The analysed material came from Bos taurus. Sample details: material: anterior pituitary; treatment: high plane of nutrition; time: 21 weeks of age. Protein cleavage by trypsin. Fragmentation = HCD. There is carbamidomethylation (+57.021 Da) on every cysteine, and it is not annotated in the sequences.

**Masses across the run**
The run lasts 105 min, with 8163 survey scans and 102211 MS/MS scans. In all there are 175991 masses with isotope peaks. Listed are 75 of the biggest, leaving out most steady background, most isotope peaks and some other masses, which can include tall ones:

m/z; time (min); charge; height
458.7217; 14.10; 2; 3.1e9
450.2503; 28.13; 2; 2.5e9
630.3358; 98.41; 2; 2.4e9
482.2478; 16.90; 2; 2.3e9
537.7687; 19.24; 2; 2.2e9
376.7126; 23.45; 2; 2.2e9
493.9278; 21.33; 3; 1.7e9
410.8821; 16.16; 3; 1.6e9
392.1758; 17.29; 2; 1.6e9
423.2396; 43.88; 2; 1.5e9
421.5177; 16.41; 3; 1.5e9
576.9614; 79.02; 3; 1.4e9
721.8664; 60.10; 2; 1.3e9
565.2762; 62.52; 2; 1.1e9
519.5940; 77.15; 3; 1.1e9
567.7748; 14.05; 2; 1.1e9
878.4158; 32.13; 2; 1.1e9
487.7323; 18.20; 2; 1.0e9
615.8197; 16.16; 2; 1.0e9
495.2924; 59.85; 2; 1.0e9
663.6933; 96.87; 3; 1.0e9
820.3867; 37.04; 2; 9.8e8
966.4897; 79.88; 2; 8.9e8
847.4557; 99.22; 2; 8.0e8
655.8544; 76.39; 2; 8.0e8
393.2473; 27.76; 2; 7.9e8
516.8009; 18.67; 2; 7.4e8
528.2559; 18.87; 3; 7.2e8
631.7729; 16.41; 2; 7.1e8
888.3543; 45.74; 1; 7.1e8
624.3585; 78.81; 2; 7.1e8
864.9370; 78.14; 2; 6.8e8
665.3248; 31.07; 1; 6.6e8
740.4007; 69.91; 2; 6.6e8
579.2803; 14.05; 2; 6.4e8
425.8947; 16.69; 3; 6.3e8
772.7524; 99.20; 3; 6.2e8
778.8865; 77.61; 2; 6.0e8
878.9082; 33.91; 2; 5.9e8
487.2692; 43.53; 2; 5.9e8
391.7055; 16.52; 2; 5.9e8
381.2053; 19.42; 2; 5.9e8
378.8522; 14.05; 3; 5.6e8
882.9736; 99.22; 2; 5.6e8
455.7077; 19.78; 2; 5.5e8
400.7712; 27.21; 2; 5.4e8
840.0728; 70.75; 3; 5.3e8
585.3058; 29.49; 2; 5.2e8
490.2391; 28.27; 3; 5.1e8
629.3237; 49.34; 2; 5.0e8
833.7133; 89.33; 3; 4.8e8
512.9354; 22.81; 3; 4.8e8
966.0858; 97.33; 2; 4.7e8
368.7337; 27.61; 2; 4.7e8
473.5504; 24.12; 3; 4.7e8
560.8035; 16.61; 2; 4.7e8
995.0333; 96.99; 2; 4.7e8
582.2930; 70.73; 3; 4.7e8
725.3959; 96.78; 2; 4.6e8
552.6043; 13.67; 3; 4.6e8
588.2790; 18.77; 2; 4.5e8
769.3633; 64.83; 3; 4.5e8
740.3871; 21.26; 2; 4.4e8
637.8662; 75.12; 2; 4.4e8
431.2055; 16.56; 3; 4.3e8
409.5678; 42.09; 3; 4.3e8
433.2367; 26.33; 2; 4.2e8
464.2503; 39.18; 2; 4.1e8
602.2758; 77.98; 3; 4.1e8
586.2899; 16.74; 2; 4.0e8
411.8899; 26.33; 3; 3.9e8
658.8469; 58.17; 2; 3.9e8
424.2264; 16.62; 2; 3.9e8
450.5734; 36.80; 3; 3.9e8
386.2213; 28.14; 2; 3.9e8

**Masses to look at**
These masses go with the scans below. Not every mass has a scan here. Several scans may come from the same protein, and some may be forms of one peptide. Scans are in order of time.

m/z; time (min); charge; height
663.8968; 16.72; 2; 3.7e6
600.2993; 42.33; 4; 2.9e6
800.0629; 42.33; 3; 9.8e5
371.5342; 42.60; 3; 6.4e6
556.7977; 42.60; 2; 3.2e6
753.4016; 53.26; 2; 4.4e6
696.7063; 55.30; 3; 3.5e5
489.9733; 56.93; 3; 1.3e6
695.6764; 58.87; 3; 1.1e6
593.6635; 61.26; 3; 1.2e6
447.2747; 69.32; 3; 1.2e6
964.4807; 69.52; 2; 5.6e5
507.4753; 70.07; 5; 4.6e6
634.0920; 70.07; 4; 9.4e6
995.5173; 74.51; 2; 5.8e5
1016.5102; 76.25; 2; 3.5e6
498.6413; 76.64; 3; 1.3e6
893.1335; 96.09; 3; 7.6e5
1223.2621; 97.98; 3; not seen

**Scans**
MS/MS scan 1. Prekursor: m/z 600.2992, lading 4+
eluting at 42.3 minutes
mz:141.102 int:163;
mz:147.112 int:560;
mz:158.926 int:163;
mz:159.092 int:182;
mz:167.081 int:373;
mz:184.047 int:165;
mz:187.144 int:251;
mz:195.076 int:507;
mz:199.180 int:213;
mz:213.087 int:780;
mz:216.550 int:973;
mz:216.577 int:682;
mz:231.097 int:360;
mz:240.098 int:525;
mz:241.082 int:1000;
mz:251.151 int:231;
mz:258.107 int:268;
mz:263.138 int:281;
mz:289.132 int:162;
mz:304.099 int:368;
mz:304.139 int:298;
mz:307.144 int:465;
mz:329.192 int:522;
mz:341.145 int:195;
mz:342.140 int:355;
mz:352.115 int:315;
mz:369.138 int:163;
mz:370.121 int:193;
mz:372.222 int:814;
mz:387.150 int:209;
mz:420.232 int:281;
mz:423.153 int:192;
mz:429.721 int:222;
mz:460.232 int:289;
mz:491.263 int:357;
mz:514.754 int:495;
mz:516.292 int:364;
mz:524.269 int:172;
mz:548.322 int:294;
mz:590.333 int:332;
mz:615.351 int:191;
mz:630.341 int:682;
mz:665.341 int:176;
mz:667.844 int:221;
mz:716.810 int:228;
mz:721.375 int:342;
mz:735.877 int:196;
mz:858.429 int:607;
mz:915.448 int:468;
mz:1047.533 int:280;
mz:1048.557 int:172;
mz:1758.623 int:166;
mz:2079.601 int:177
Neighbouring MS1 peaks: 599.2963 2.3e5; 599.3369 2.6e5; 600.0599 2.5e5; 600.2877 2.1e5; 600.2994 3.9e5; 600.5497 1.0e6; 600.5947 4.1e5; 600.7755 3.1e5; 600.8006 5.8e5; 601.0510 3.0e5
What each peak is:
y1 +K	147.112
y2 +C	307.144
y3 +L	420.232
y4 +A	491.263
y5 +V	590.333
y6 +M	721.375
y9 +PTQ	1047.533
y9^2+	524.269
y13^2+	735.877
y2-18	289.132
b2-18	241.082
b3-18	370.121
a2	231.097
internal EEQ-18	369.138
internal EEQ	387.150
Matches:
1. EEEQEAVLHGTKPTQMVALCK [0.90]
Source protein: Fatty acid synthase (FASN, Q71SP7)

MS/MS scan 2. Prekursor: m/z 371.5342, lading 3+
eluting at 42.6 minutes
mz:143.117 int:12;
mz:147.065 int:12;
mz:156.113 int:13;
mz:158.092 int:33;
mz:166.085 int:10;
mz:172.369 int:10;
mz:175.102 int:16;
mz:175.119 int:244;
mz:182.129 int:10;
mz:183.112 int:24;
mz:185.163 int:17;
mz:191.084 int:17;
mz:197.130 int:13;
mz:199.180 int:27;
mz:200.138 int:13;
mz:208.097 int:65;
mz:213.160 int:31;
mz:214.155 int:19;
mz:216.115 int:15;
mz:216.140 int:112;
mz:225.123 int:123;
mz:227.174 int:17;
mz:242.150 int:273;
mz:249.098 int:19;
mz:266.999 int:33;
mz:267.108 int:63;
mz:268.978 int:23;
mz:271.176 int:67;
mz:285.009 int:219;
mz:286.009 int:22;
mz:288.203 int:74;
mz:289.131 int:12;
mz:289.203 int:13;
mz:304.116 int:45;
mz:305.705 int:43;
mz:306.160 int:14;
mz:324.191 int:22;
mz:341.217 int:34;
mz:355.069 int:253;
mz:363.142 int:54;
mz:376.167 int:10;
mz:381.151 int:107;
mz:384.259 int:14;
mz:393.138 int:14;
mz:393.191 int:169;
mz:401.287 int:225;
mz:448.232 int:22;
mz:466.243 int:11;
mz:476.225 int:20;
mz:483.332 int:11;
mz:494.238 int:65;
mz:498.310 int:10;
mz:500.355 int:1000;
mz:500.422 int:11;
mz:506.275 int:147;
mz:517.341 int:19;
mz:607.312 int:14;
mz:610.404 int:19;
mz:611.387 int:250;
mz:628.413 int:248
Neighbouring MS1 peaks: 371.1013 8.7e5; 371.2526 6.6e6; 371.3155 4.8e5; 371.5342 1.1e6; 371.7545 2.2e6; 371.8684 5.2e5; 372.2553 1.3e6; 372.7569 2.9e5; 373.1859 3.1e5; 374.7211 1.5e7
What each peak is:
y1 +R	175.119
y2 +M	306.160
y3 +S	393.191
y4 +L	506.275
b2 +EH	267.108
b3 +N	381.151
b4 +L	494.238
y1-17	158.092
y2-17	289.131
y3-17	376.167
b2-18	249.098
b3-18	363.142
b4-18	476.225
a4	466.243
internal NLL	341.217
Matches:
1. EHNLLLSMR [0.99]
Source protein: Fatty acid synthase (FASN, Q71SP7)

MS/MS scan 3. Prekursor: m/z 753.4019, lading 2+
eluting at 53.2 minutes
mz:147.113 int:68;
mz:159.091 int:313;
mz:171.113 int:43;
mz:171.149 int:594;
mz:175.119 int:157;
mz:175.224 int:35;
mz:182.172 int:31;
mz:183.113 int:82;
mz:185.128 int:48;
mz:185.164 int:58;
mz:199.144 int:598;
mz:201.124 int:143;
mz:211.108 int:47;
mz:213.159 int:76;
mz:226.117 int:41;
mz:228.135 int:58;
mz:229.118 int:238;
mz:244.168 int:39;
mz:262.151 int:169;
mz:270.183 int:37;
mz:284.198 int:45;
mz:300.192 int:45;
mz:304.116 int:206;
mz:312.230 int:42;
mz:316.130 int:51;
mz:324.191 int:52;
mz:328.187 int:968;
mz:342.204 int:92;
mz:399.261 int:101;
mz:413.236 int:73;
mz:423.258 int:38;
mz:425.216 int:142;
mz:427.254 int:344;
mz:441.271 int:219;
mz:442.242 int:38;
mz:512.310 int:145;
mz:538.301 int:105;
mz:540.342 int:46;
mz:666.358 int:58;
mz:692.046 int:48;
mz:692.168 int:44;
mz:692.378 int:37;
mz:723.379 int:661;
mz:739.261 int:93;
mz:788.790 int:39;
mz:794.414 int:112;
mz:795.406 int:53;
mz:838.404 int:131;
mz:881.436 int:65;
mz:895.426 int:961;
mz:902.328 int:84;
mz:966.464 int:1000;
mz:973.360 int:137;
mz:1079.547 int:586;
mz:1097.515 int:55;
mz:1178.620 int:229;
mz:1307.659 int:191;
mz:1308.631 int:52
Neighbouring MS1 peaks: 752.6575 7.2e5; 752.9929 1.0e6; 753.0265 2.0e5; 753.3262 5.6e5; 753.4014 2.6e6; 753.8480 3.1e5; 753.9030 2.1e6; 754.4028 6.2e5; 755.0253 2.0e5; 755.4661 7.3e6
What each peak is:
y1 +R	175.119
y2 +S	262.151
y3 +Y	425.216
y4 +L	538.301
y5 +Q	666.358
y6 +G	723.379
y7 +D	838.404
y8 +G	895.426
y9 +A	966.464
y10 +L	1079.547
y11 +V	1178.620
y12 +E	1307.659
b2 +VV	199.144
b3 +E	328.187
b4 +V	427.254
b5 +L	540.342
a2	171.149
a3	300.192
a4	399.261
internal LA	185.128
internal VL-28	185.164
internal VE-28	201.124
internal VE-18	211.108
internal VL	213.159
internal VE	229.118
internal VLA	284.198
internal EVL-18	324.191
internal EVL	342.204
internal EVLA	413.236
internal VEVL	441.271
Matches:
1. VVEVLAGDGQLYSR [0.99]
Source protein: a variant or close relative of Fatty acid synthase (FASN, Q71SP7)

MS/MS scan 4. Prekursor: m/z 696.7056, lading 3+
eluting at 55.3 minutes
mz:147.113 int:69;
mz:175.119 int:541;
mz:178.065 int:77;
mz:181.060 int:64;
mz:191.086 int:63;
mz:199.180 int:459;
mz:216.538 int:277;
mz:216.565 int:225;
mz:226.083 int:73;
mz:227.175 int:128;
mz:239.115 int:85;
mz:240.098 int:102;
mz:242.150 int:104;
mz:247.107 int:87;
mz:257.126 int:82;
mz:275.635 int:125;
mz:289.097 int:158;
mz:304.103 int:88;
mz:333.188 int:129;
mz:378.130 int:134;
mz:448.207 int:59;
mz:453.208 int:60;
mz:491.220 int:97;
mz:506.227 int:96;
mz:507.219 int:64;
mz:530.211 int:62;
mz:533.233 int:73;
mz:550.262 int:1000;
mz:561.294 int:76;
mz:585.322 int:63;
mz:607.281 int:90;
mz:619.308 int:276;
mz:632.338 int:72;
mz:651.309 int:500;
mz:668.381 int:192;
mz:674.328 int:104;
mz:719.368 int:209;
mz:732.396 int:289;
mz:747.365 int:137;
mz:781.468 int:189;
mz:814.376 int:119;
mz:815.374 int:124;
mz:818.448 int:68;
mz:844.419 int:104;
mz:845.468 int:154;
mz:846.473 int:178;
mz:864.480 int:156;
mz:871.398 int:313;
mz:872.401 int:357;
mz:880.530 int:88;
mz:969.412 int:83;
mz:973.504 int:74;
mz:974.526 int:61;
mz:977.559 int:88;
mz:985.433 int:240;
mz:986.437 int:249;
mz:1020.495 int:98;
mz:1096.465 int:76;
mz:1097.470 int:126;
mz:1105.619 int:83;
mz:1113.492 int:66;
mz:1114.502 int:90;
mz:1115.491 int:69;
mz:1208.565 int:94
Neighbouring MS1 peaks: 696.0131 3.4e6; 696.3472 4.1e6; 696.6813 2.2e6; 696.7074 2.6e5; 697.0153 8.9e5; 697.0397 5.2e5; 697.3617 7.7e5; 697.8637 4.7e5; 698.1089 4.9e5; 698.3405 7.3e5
What each peak is:
y1 +R	175.119
y3 +GT	333.188
y4 +D	448.207
y5 +L	561.294
y6 +A	632.338
y7 +S	719.368
y8 +V	818.448
y10 +SD	1020.495
y12 +ST	1208.565
b6	668.381
b7 +L	781.468
b8 +V	880.530
Matches:
1. RQGVQVLVSTSDVSALDGTR [0.99]
Source protein: a variant or close relative of Fatty acid synthase (FASN, Q71SP7)
Probably mixed in: LIKDDFLQQNGYTPYDR (3+, m/z 696.01): b2 227.175, y3 453.208, y4 550.262, b5 585.322, y5 651.309, b6 732.396, y6 814.376, y7 871.398, y8 985.433, y9 1113.492

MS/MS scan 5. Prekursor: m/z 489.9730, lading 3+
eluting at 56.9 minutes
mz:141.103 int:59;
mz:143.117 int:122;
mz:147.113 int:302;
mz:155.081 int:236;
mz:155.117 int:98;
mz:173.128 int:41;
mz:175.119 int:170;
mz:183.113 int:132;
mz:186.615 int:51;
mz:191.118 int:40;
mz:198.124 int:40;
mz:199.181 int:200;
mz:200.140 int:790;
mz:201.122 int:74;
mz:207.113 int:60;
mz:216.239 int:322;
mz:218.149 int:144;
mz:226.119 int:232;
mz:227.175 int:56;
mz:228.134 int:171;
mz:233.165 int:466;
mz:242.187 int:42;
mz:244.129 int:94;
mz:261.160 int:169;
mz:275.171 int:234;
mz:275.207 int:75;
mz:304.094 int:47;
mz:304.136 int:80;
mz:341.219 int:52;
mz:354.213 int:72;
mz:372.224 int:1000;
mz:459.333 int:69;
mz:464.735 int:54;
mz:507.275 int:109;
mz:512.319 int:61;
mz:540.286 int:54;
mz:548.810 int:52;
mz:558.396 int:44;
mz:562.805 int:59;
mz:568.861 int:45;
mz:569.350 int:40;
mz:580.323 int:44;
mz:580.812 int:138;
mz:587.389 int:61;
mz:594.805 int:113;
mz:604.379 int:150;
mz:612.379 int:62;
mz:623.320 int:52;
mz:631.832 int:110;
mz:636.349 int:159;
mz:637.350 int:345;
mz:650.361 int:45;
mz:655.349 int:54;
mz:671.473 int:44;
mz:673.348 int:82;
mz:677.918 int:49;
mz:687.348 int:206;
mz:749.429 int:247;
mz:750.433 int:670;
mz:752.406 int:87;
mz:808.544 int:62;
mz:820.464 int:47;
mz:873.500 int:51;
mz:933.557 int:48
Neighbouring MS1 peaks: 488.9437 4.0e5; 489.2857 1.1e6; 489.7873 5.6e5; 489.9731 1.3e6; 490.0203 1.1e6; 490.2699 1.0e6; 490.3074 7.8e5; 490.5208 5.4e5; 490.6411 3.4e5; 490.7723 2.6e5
What each peak is:
y1 +K	147.113
y2 +K	275.207
y4 +AL	459.333
y5 +V	558.396
y6 +L	671.473
y7 +H	808.544
y11^2+	568.861
y12^2+ +A	604.379
y13^2+ +F	677.918
b2 +LF	261.160
a2	233.165
Matches:
1. LFAGASLHLVALKK [0.99]
Source protein: Fatty acid synthase (FASN, Q71SP7)

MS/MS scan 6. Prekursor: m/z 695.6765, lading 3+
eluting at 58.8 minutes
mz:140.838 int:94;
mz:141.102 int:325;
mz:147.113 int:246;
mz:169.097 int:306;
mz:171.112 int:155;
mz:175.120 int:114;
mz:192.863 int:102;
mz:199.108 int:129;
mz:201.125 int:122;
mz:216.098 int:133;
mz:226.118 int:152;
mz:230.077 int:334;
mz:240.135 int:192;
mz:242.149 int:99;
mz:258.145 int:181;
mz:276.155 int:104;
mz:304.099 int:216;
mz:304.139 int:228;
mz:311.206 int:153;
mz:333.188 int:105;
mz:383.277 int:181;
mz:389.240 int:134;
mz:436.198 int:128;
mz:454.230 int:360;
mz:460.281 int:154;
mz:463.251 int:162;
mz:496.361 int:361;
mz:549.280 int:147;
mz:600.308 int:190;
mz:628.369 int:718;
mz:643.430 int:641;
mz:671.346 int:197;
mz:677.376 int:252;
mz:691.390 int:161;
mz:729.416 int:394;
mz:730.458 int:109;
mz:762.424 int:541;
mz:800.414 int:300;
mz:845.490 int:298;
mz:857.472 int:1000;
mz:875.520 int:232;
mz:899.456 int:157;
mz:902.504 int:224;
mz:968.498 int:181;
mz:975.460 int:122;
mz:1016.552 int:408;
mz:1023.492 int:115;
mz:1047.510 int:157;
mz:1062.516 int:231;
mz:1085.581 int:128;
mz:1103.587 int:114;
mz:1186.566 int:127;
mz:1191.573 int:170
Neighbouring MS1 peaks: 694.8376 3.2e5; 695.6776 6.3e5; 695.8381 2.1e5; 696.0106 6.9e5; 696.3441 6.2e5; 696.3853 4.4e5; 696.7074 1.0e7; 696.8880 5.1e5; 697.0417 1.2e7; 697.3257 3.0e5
What each peak is:
y1 +K	147.113
y5	463.251
y6 +H	600.308
y7 +A	671.346
y9 +VE	899.456
y10 +Y	1062.516
y11 +E	1191.573
b2 +PA	169.097
b3 +G	226.118
b5 +LD	454.230
b10	1023.492
b11 +Y	1186.566
a2	141.102
internal GTG	216.098
internal AGL	242.149
Matches:
1. PAGLDPETLEYVEAHGTGTK [0.99]
Source protein: Fatty acid synthase (FASN, Q71SP7)

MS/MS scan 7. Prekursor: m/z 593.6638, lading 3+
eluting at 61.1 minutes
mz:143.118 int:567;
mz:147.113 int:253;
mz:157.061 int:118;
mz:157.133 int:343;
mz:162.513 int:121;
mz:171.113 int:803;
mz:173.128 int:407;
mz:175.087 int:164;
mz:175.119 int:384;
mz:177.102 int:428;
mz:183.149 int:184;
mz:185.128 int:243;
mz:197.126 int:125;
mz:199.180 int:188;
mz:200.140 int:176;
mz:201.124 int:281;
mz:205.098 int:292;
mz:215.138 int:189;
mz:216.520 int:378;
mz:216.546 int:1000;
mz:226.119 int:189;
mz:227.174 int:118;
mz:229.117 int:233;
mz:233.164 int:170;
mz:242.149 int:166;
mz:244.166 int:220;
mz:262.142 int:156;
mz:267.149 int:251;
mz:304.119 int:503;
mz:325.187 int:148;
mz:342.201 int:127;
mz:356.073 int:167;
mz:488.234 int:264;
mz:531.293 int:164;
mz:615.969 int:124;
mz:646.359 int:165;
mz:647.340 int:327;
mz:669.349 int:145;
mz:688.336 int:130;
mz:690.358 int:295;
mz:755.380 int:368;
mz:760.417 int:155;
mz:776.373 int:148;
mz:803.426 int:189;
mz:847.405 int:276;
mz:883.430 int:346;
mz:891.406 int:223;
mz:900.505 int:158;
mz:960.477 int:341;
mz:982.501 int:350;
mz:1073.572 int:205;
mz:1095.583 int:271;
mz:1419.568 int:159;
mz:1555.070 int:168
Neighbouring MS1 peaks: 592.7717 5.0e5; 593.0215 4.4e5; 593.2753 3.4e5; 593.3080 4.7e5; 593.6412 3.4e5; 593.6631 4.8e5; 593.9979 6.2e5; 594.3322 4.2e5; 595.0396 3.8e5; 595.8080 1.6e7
What each peak is:
y1 +R	175.119
y5	531.293
y7 +SH	755.380
y8 +Q	883.430
y9 +V	982.501
y10 +I	1095.583
b2 +VA	171.113
b3 +A	242.149
y14-18^2+	760.417
b4-18	325.187
a2	143.118
internal VEL	342.201
Matches:
1. VAATVELIVQSHAGLDR [0.99]
Source protein: Fatty acid synthase (FASN, Q71SP7)

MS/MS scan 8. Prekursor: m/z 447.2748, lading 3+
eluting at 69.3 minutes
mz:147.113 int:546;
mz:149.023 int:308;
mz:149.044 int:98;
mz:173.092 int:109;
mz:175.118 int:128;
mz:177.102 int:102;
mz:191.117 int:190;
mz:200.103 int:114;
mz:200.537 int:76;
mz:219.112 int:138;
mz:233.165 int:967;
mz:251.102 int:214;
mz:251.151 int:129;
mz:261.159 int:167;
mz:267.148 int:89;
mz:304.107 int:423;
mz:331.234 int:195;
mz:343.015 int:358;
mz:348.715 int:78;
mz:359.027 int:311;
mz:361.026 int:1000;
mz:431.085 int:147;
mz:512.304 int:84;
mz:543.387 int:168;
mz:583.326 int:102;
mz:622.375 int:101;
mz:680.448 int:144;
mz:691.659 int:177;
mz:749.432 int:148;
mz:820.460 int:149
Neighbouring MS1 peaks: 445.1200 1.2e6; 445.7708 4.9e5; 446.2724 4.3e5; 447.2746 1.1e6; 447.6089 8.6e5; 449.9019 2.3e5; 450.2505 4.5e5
Relative to scan 5, this peptide measures about 128.09 Da lighter. The peaks in common include that scan's b2 and y1. Moved by the same mass: that scan's y4 to 331.234 (y3 here), y6 to 543.387 (y5 here), y7 to 680.448 (y6 here).
What each peak is:
y1 +K	147.113
y3 +AL	331.234
y5 +LV	543.387
y6 +H	680.448
b2 +LF	261.159
a2	233.165
internal AGA	200.103
Matches:
1. LFAGASLHLVALK [0.90]
Source protein: Fatty acid synthase (FASN, Q71SP7)

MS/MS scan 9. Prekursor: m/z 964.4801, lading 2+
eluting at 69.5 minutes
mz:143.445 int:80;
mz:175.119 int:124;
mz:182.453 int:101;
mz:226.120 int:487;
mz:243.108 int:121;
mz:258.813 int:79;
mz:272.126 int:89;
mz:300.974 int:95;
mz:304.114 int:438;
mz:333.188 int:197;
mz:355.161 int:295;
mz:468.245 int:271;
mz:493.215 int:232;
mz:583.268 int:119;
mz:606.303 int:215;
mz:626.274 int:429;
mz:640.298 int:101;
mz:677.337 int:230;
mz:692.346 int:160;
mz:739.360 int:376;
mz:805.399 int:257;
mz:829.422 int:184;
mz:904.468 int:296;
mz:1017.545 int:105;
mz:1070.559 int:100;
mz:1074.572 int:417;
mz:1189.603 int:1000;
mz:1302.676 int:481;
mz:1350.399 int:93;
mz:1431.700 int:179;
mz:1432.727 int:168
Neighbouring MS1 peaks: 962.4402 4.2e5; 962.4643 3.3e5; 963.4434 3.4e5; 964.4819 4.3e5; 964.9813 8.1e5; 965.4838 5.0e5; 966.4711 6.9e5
What each peak is:
y1 +R	175.119
y3 +GT	333.188
y4 +C	493.215
y5 +L	606.303
y6 +A	677.337
y7 +Q	805.399
y8 +V	904.468
y9 +I	1017.545
y10 +G	1074.572
y11 +N(deam)	1189.603
y12 +L	1302.676
y13 +E	1431.700
b3 +VGD	272.126
b6 +PQE	626.274
b7 +L	739.360
internal PQ	226.120
internal PQE	355.161
internal PQEL	468.245
internal PQELN(deam)	583.268
Matches:
1. VGDPQELN(deam)GIVQALCGTR [0.99]
Source protein: Fatty acid synthase (FASN, Q71SP7)

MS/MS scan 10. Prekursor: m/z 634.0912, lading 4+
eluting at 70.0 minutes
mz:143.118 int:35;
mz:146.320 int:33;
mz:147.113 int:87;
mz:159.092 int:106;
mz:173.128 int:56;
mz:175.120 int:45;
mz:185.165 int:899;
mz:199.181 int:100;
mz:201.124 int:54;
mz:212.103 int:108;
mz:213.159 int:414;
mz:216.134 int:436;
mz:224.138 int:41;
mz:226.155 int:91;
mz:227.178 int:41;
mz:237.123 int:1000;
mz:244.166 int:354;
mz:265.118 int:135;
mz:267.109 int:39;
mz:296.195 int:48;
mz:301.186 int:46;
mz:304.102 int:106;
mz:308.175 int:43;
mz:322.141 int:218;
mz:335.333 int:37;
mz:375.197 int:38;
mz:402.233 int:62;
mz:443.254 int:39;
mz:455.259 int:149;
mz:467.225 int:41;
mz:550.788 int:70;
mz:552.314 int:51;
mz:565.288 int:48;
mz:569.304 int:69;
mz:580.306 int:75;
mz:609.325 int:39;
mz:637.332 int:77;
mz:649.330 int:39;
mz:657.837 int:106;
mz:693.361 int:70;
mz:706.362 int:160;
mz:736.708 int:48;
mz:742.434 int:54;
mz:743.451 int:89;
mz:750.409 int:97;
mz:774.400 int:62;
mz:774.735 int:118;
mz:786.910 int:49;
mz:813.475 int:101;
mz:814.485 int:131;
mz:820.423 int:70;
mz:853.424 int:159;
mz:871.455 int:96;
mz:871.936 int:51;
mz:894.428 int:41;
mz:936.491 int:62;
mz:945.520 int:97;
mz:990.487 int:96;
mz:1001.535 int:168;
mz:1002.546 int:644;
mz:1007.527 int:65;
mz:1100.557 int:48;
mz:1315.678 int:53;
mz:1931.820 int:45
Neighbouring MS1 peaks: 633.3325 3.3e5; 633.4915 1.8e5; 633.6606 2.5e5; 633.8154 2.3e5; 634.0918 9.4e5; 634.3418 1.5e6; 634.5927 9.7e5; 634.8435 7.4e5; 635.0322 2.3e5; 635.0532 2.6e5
What each peak is:
y1 +K	147.113
y2 +P	244.166
y4 +PN	455.259
y5 +N	569.304
y6 +H	706.362
y7 +F	853.424
y8 +H	990.487
y11^2+ +PNL	657.837
y12^2+ +A	693.361
y15^2+ +GLW	871.455
y19^3+	736.708
y20^3+ +L	774.400
y21^4+ +L	609.325
b2 +VL	213.159
y2-18	226.155
y11-17^2+	649.330
a2	185.165
internal SLEH	467.225
Imm-W	159.092
y20^3+ iso1	774.735
Matches:
1. VLLSLEHGLWAPNLHFHNPNPK [0.99]
Source protein: Fatty acid synthase (FASN, Q71SP7)

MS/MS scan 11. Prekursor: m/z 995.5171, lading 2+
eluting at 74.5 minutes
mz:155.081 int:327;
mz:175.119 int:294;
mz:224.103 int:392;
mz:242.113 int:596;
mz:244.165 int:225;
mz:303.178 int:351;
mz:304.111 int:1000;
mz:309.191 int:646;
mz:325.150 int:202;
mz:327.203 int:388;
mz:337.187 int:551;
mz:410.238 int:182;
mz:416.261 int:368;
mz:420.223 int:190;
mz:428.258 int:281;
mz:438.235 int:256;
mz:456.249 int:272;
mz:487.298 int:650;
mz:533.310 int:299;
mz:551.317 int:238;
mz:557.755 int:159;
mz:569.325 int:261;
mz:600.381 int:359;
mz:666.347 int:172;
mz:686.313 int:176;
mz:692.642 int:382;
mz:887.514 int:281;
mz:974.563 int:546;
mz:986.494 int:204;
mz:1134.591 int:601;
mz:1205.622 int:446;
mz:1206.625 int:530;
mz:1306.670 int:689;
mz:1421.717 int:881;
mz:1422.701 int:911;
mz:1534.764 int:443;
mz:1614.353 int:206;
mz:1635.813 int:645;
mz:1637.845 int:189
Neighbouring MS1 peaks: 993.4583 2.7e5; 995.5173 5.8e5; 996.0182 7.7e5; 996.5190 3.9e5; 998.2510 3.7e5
What each peak is:
y1 +R	175.119
y2 +Q	303.178
y3 +L	416.261
y4 +A	487.298
y5 +L	600.381
y8 +SSL	887.514
y9 +S	974.563
y10 +C	1134.591
y11 +A	1205.622
y12 +T	1306.670
y13 +D	1421.717
y14 +L	1534.764
y15 +T	1635.813
b2 +GP	155.081
b3 +S	242.113
b5 +IT	456.249
b6 +L	569.325
b3-18	224.103
b4-18	337.187
b5-18	438.235
b6-18	551.317
b7-18	666.347
prec-18^2+	986.494
y11 iso1	1206.625
Matches:
1. GPSITLDTACSSSLLALQR [0.99]
Source protein: Fatty acid synthase (FASN, Q71SP7)

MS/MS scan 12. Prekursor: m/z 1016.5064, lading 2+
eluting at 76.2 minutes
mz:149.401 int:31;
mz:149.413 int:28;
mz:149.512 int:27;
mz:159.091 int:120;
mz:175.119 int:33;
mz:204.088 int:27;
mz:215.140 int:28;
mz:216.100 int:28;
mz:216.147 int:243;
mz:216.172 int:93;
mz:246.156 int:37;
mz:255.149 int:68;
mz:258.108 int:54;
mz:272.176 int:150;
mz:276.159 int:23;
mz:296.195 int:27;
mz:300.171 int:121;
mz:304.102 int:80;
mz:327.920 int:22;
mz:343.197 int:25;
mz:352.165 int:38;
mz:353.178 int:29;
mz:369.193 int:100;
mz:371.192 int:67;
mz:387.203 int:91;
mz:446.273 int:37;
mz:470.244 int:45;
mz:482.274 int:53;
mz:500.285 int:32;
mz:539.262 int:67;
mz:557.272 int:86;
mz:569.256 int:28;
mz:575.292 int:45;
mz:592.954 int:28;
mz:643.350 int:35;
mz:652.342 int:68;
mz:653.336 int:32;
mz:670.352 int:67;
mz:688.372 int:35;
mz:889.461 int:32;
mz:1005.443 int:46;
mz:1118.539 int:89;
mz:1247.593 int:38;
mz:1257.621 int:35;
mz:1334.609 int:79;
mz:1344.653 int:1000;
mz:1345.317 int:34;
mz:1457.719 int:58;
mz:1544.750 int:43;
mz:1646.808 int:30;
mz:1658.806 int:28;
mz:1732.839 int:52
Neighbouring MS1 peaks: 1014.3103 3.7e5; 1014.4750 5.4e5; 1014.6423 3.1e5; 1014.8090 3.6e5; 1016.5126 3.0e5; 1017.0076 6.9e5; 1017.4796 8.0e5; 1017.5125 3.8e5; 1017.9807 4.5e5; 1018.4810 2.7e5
What each peak is:
y1 +R	175.119
y2 +A	246.156
y4 +SL	446.273
y7 +WQE	889.461
y9 +TQ	1118.539
y10 +E	1247.593
y11 +P	1344.653
y13 +SI	1544.750
y15 +ST	1732.839
b2 +WL	300.171
b3 +S	387.203
b5 +TS	575.292
b6 +I	688.372
b12	1457.719
b3-18	369.193
b4-18	470.244
b5-18	557.272
b6-18	670.352
a2	272.176
internal QE	258.108
Imm-W	159.091
Matches:
1. WLSTSIPETQWQESLAR [0.99]
Source protein: Fatty acid synthase (FASN, Q71SP7)

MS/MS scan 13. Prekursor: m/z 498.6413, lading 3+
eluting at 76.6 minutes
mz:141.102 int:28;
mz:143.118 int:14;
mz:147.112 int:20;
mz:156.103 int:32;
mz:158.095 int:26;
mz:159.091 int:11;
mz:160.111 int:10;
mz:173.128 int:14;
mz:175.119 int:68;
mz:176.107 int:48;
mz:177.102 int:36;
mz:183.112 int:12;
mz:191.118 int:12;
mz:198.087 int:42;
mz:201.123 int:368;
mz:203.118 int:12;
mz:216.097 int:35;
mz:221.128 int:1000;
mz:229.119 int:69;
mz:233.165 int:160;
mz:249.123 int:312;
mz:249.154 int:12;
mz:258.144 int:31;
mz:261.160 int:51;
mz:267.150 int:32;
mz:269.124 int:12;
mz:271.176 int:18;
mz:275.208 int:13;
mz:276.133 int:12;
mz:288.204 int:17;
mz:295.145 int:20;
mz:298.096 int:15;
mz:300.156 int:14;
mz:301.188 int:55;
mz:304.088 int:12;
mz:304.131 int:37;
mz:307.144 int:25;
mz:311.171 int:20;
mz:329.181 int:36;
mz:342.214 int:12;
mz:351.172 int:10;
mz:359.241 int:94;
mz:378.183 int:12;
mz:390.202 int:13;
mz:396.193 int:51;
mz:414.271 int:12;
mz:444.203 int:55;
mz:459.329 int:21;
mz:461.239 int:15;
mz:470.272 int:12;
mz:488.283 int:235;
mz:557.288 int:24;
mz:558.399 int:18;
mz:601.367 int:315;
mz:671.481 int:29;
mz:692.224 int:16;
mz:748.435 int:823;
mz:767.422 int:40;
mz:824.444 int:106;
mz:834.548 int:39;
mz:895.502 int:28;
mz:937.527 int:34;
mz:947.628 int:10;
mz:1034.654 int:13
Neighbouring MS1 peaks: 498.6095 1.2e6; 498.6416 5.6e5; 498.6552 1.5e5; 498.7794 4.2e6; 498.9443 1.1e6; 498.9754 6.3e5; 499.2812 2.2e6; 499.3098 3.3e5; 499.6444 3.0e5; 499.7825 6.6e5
What each peak is:
y1 +K	147.112
y2 +K	275.208
y4 +AL	459.329
y5 +V	558.399
y6 +L	671.481
y7 +Y	834.548
y8 +L	947.628
y9 +S	1034.654
b2 +LF	261.160
a2	233.165
Matches:
1. LFAGASLYLVALKK [0.90]
Source protein: a variant or close relative of Fatty acid synthase (FASN, Q71SP7)
Probably mixed in: TFFLEALR (2+, m/z 498.78): y1 175.119, b2 249.123, y2 288.204, y3 359.241, b3 396.193, y4 488.283, y5 601.367, y6 748.435, y7 895.502

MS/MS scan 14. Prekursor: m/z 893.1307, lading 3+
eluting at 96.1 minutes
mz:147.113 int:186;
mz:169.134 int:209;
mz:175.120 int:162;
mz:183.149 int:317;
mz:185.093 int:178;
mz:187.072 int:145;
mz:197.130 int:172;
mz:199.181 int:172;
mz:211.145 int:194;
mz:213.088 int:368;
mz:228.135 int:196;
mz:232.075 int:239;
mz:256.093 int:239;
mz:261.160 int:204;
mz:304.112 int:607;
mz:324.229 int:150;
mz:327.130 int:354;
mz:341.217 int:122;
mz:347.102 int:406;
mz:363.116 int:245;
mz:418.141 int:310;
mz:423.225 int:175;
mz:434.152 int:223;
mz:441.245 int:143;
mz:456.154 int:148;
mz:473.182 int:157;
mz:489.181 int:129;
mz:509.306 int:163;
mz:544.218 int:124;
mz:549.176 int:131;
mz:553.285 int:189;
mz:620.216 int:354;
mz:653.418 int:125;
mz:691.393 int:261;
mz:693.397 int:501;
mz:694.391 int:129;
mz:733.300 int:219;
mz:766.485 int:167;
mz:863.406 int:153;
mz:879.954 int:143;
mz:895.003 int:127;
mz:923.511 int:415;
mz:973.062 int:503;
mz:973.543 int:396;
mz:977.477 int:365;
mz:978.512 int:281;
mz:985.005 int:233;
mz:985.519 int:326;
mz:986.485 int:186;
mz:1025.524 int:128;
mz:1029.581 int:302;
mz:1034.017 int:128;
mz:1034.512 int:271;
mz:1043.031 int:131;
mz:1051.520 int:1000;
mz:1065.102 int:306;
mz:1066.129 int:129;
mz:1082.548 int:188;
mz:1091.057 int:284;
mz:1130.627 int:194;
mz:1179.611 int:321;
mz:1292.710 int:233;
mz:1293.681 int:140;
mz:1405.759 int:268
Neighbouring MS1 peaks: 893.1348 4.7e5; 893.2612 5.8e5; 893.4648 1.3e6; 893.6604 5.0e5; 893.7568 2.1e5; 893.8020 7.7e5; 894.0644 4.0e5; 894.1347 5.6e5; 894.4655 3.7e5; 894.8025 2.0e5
What each peak is:
y1 +K	147.113
y4 +QFM	553.285
y9	1051.520
y10 +K	1179.611
y11 +L	1292.710
y16^2+	895.003
y17^2+ +G	923.511
y18^2+ +V	973.062
y19^2+ +I	1029.581
y20^2+ +A	1065.102
y21^2+ +M	1130.627
b2 +GE	187.072
b3 +C	347.102
b4 +A	418.141
b5 +M	549.176
b6 +A	620.216
b7 +I	733.300
y9-17	1034.512
y12-18^2+	694.391
internal NIL	341.217
internal CAM	363.116
internal CAMA	434.152
internal KPNT	441.245
Matches:
1. GECAMAIVGGVNILLKPNTSVQFMK [0.99]
Source protein: a variant or close relative of Fatty acid synthase (FASN, Q71SP7)

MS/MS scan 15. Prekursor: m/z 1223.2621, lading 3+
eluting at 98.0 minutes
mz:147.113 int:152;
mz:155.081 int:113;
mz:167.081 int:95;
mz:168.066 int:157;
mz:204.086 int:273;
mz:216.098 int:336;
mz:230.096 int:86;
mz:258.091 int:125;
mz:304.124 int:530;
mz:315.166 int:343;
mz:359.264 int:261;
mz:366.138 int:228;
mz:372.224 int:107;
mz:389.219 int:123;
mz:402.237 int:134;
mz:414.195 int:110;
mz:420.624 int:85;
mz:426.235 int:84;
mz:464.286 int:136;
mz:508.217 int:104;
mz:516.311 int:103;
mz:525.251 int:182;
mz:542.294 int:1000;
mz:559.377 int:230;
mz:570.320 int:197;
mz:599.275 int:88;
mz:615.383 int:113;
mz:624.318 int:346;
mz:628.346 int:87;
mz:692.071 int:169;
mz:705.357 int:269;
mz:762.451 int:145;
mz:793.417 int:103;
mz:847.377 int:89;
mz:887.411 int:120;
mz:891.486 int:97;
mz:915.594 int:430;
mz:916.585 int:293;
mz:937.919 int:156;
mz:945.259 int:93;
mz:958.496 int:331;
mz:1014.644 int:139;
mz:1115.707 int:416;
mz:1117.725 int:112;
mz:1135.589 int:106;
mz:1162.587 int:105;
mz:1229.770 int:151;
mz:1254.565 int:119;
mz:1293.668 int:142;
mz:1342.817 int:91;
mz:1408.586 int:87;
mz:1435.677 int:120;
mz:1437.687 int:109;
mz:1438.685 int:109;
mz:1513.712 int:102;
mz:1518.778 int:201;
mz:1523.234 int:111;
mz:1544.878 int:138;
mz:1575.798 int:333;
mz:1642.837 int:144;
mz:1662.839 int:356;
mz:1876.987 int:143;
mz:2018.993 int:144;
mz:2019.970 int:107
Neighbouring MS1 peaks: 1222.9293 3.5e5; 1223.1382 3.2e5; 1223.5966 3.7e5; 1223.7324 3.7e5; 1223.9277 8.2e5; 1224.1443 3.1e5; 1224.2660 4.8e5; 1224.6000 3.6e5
What each peak is:
y1 +K	147.113
y4 +QQL	516.311
y5 +V	615.383
y6 +F	762.451
y7 +E	891.486
y11	1293.668
y13 +PQ	1518.778
y14 +G	1575.798
y15 +S	1662.839
y17 +TI	1876.987
y25^2+	1438.685
b2 +CP	258.091
b5 +PGI	525.251
b6 +V	624.318
y27-18^2+	1513.712
b16-18^2+	887.411
b17-18^2+	937.919
a2	230.096
internal PPGIV	464.286
Matches:
1. CPPGIVPACHNCIDTVTISGPQASMLEFVQQLK [0.90]
Source protein: Fatty acid synthase (FASN, Q71SP7)

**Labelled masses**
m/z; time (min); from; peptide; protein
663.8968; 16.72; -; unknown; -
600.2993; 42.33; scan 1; EEEQEAVLHGTKPTQMVALCK; FASN
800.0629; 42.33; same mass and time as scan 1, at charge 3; EEEQEAVLHGTKPTQMVALCK; FASN
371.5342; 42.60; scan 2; EHNLLLSMR; FASN
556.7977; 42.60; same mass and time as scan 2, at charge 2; EHNLLLSMR; FASN
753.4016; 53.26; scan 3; VVEVLAGDGQLYSR; a variant or close relative of FASN
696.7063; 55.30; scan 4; RQGVQVLVSTSDVSALDGTR; a variant or close relative of FASN
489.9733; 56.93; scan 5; LFAGASLHLVALKK; FASN
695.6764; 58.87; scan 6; PAGLDPETLEYVEAHGTGTK; FASN
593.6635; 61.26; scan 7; VAATVELIVQSHAGLDR; FASN
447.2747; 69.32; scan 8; LFAGASLHLVALK; FASN
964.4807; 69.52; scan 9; VGDPQELN(deam)GIVQALCGTR; FASN
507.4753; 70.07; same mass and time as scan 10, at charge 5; VLLSLEHGLWAPNLHFHNPNPK; FASN
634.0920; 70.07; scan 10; VLLSLEHGLWAPNLHFHNPNPK; FASN
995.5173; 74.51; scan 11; GPSITLDTACSSSLLALQR; FASN
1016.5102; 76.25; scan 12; WLSTSIPETQWQESLAR; FASN
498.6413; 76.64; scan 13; LFAGASLYLVALKK; a variant or close relative of FASN
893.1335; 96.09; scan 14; GECAMAIVGGVNILLKPNTSVQFMK; a variant or close relative of FASN
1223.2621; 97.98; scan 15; CPPGIVPACHNCIDTVTISGPQASMLEFVQQLK; FASN

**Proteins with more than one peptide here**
- Scans 1, 2, 3, 4, 5, 6, 7, 8, 9, 10, 11, 12, 13, 14 and 15: 15 peptides of Fatty acid synthase (FASN, Q71SP7) or of its close relatives.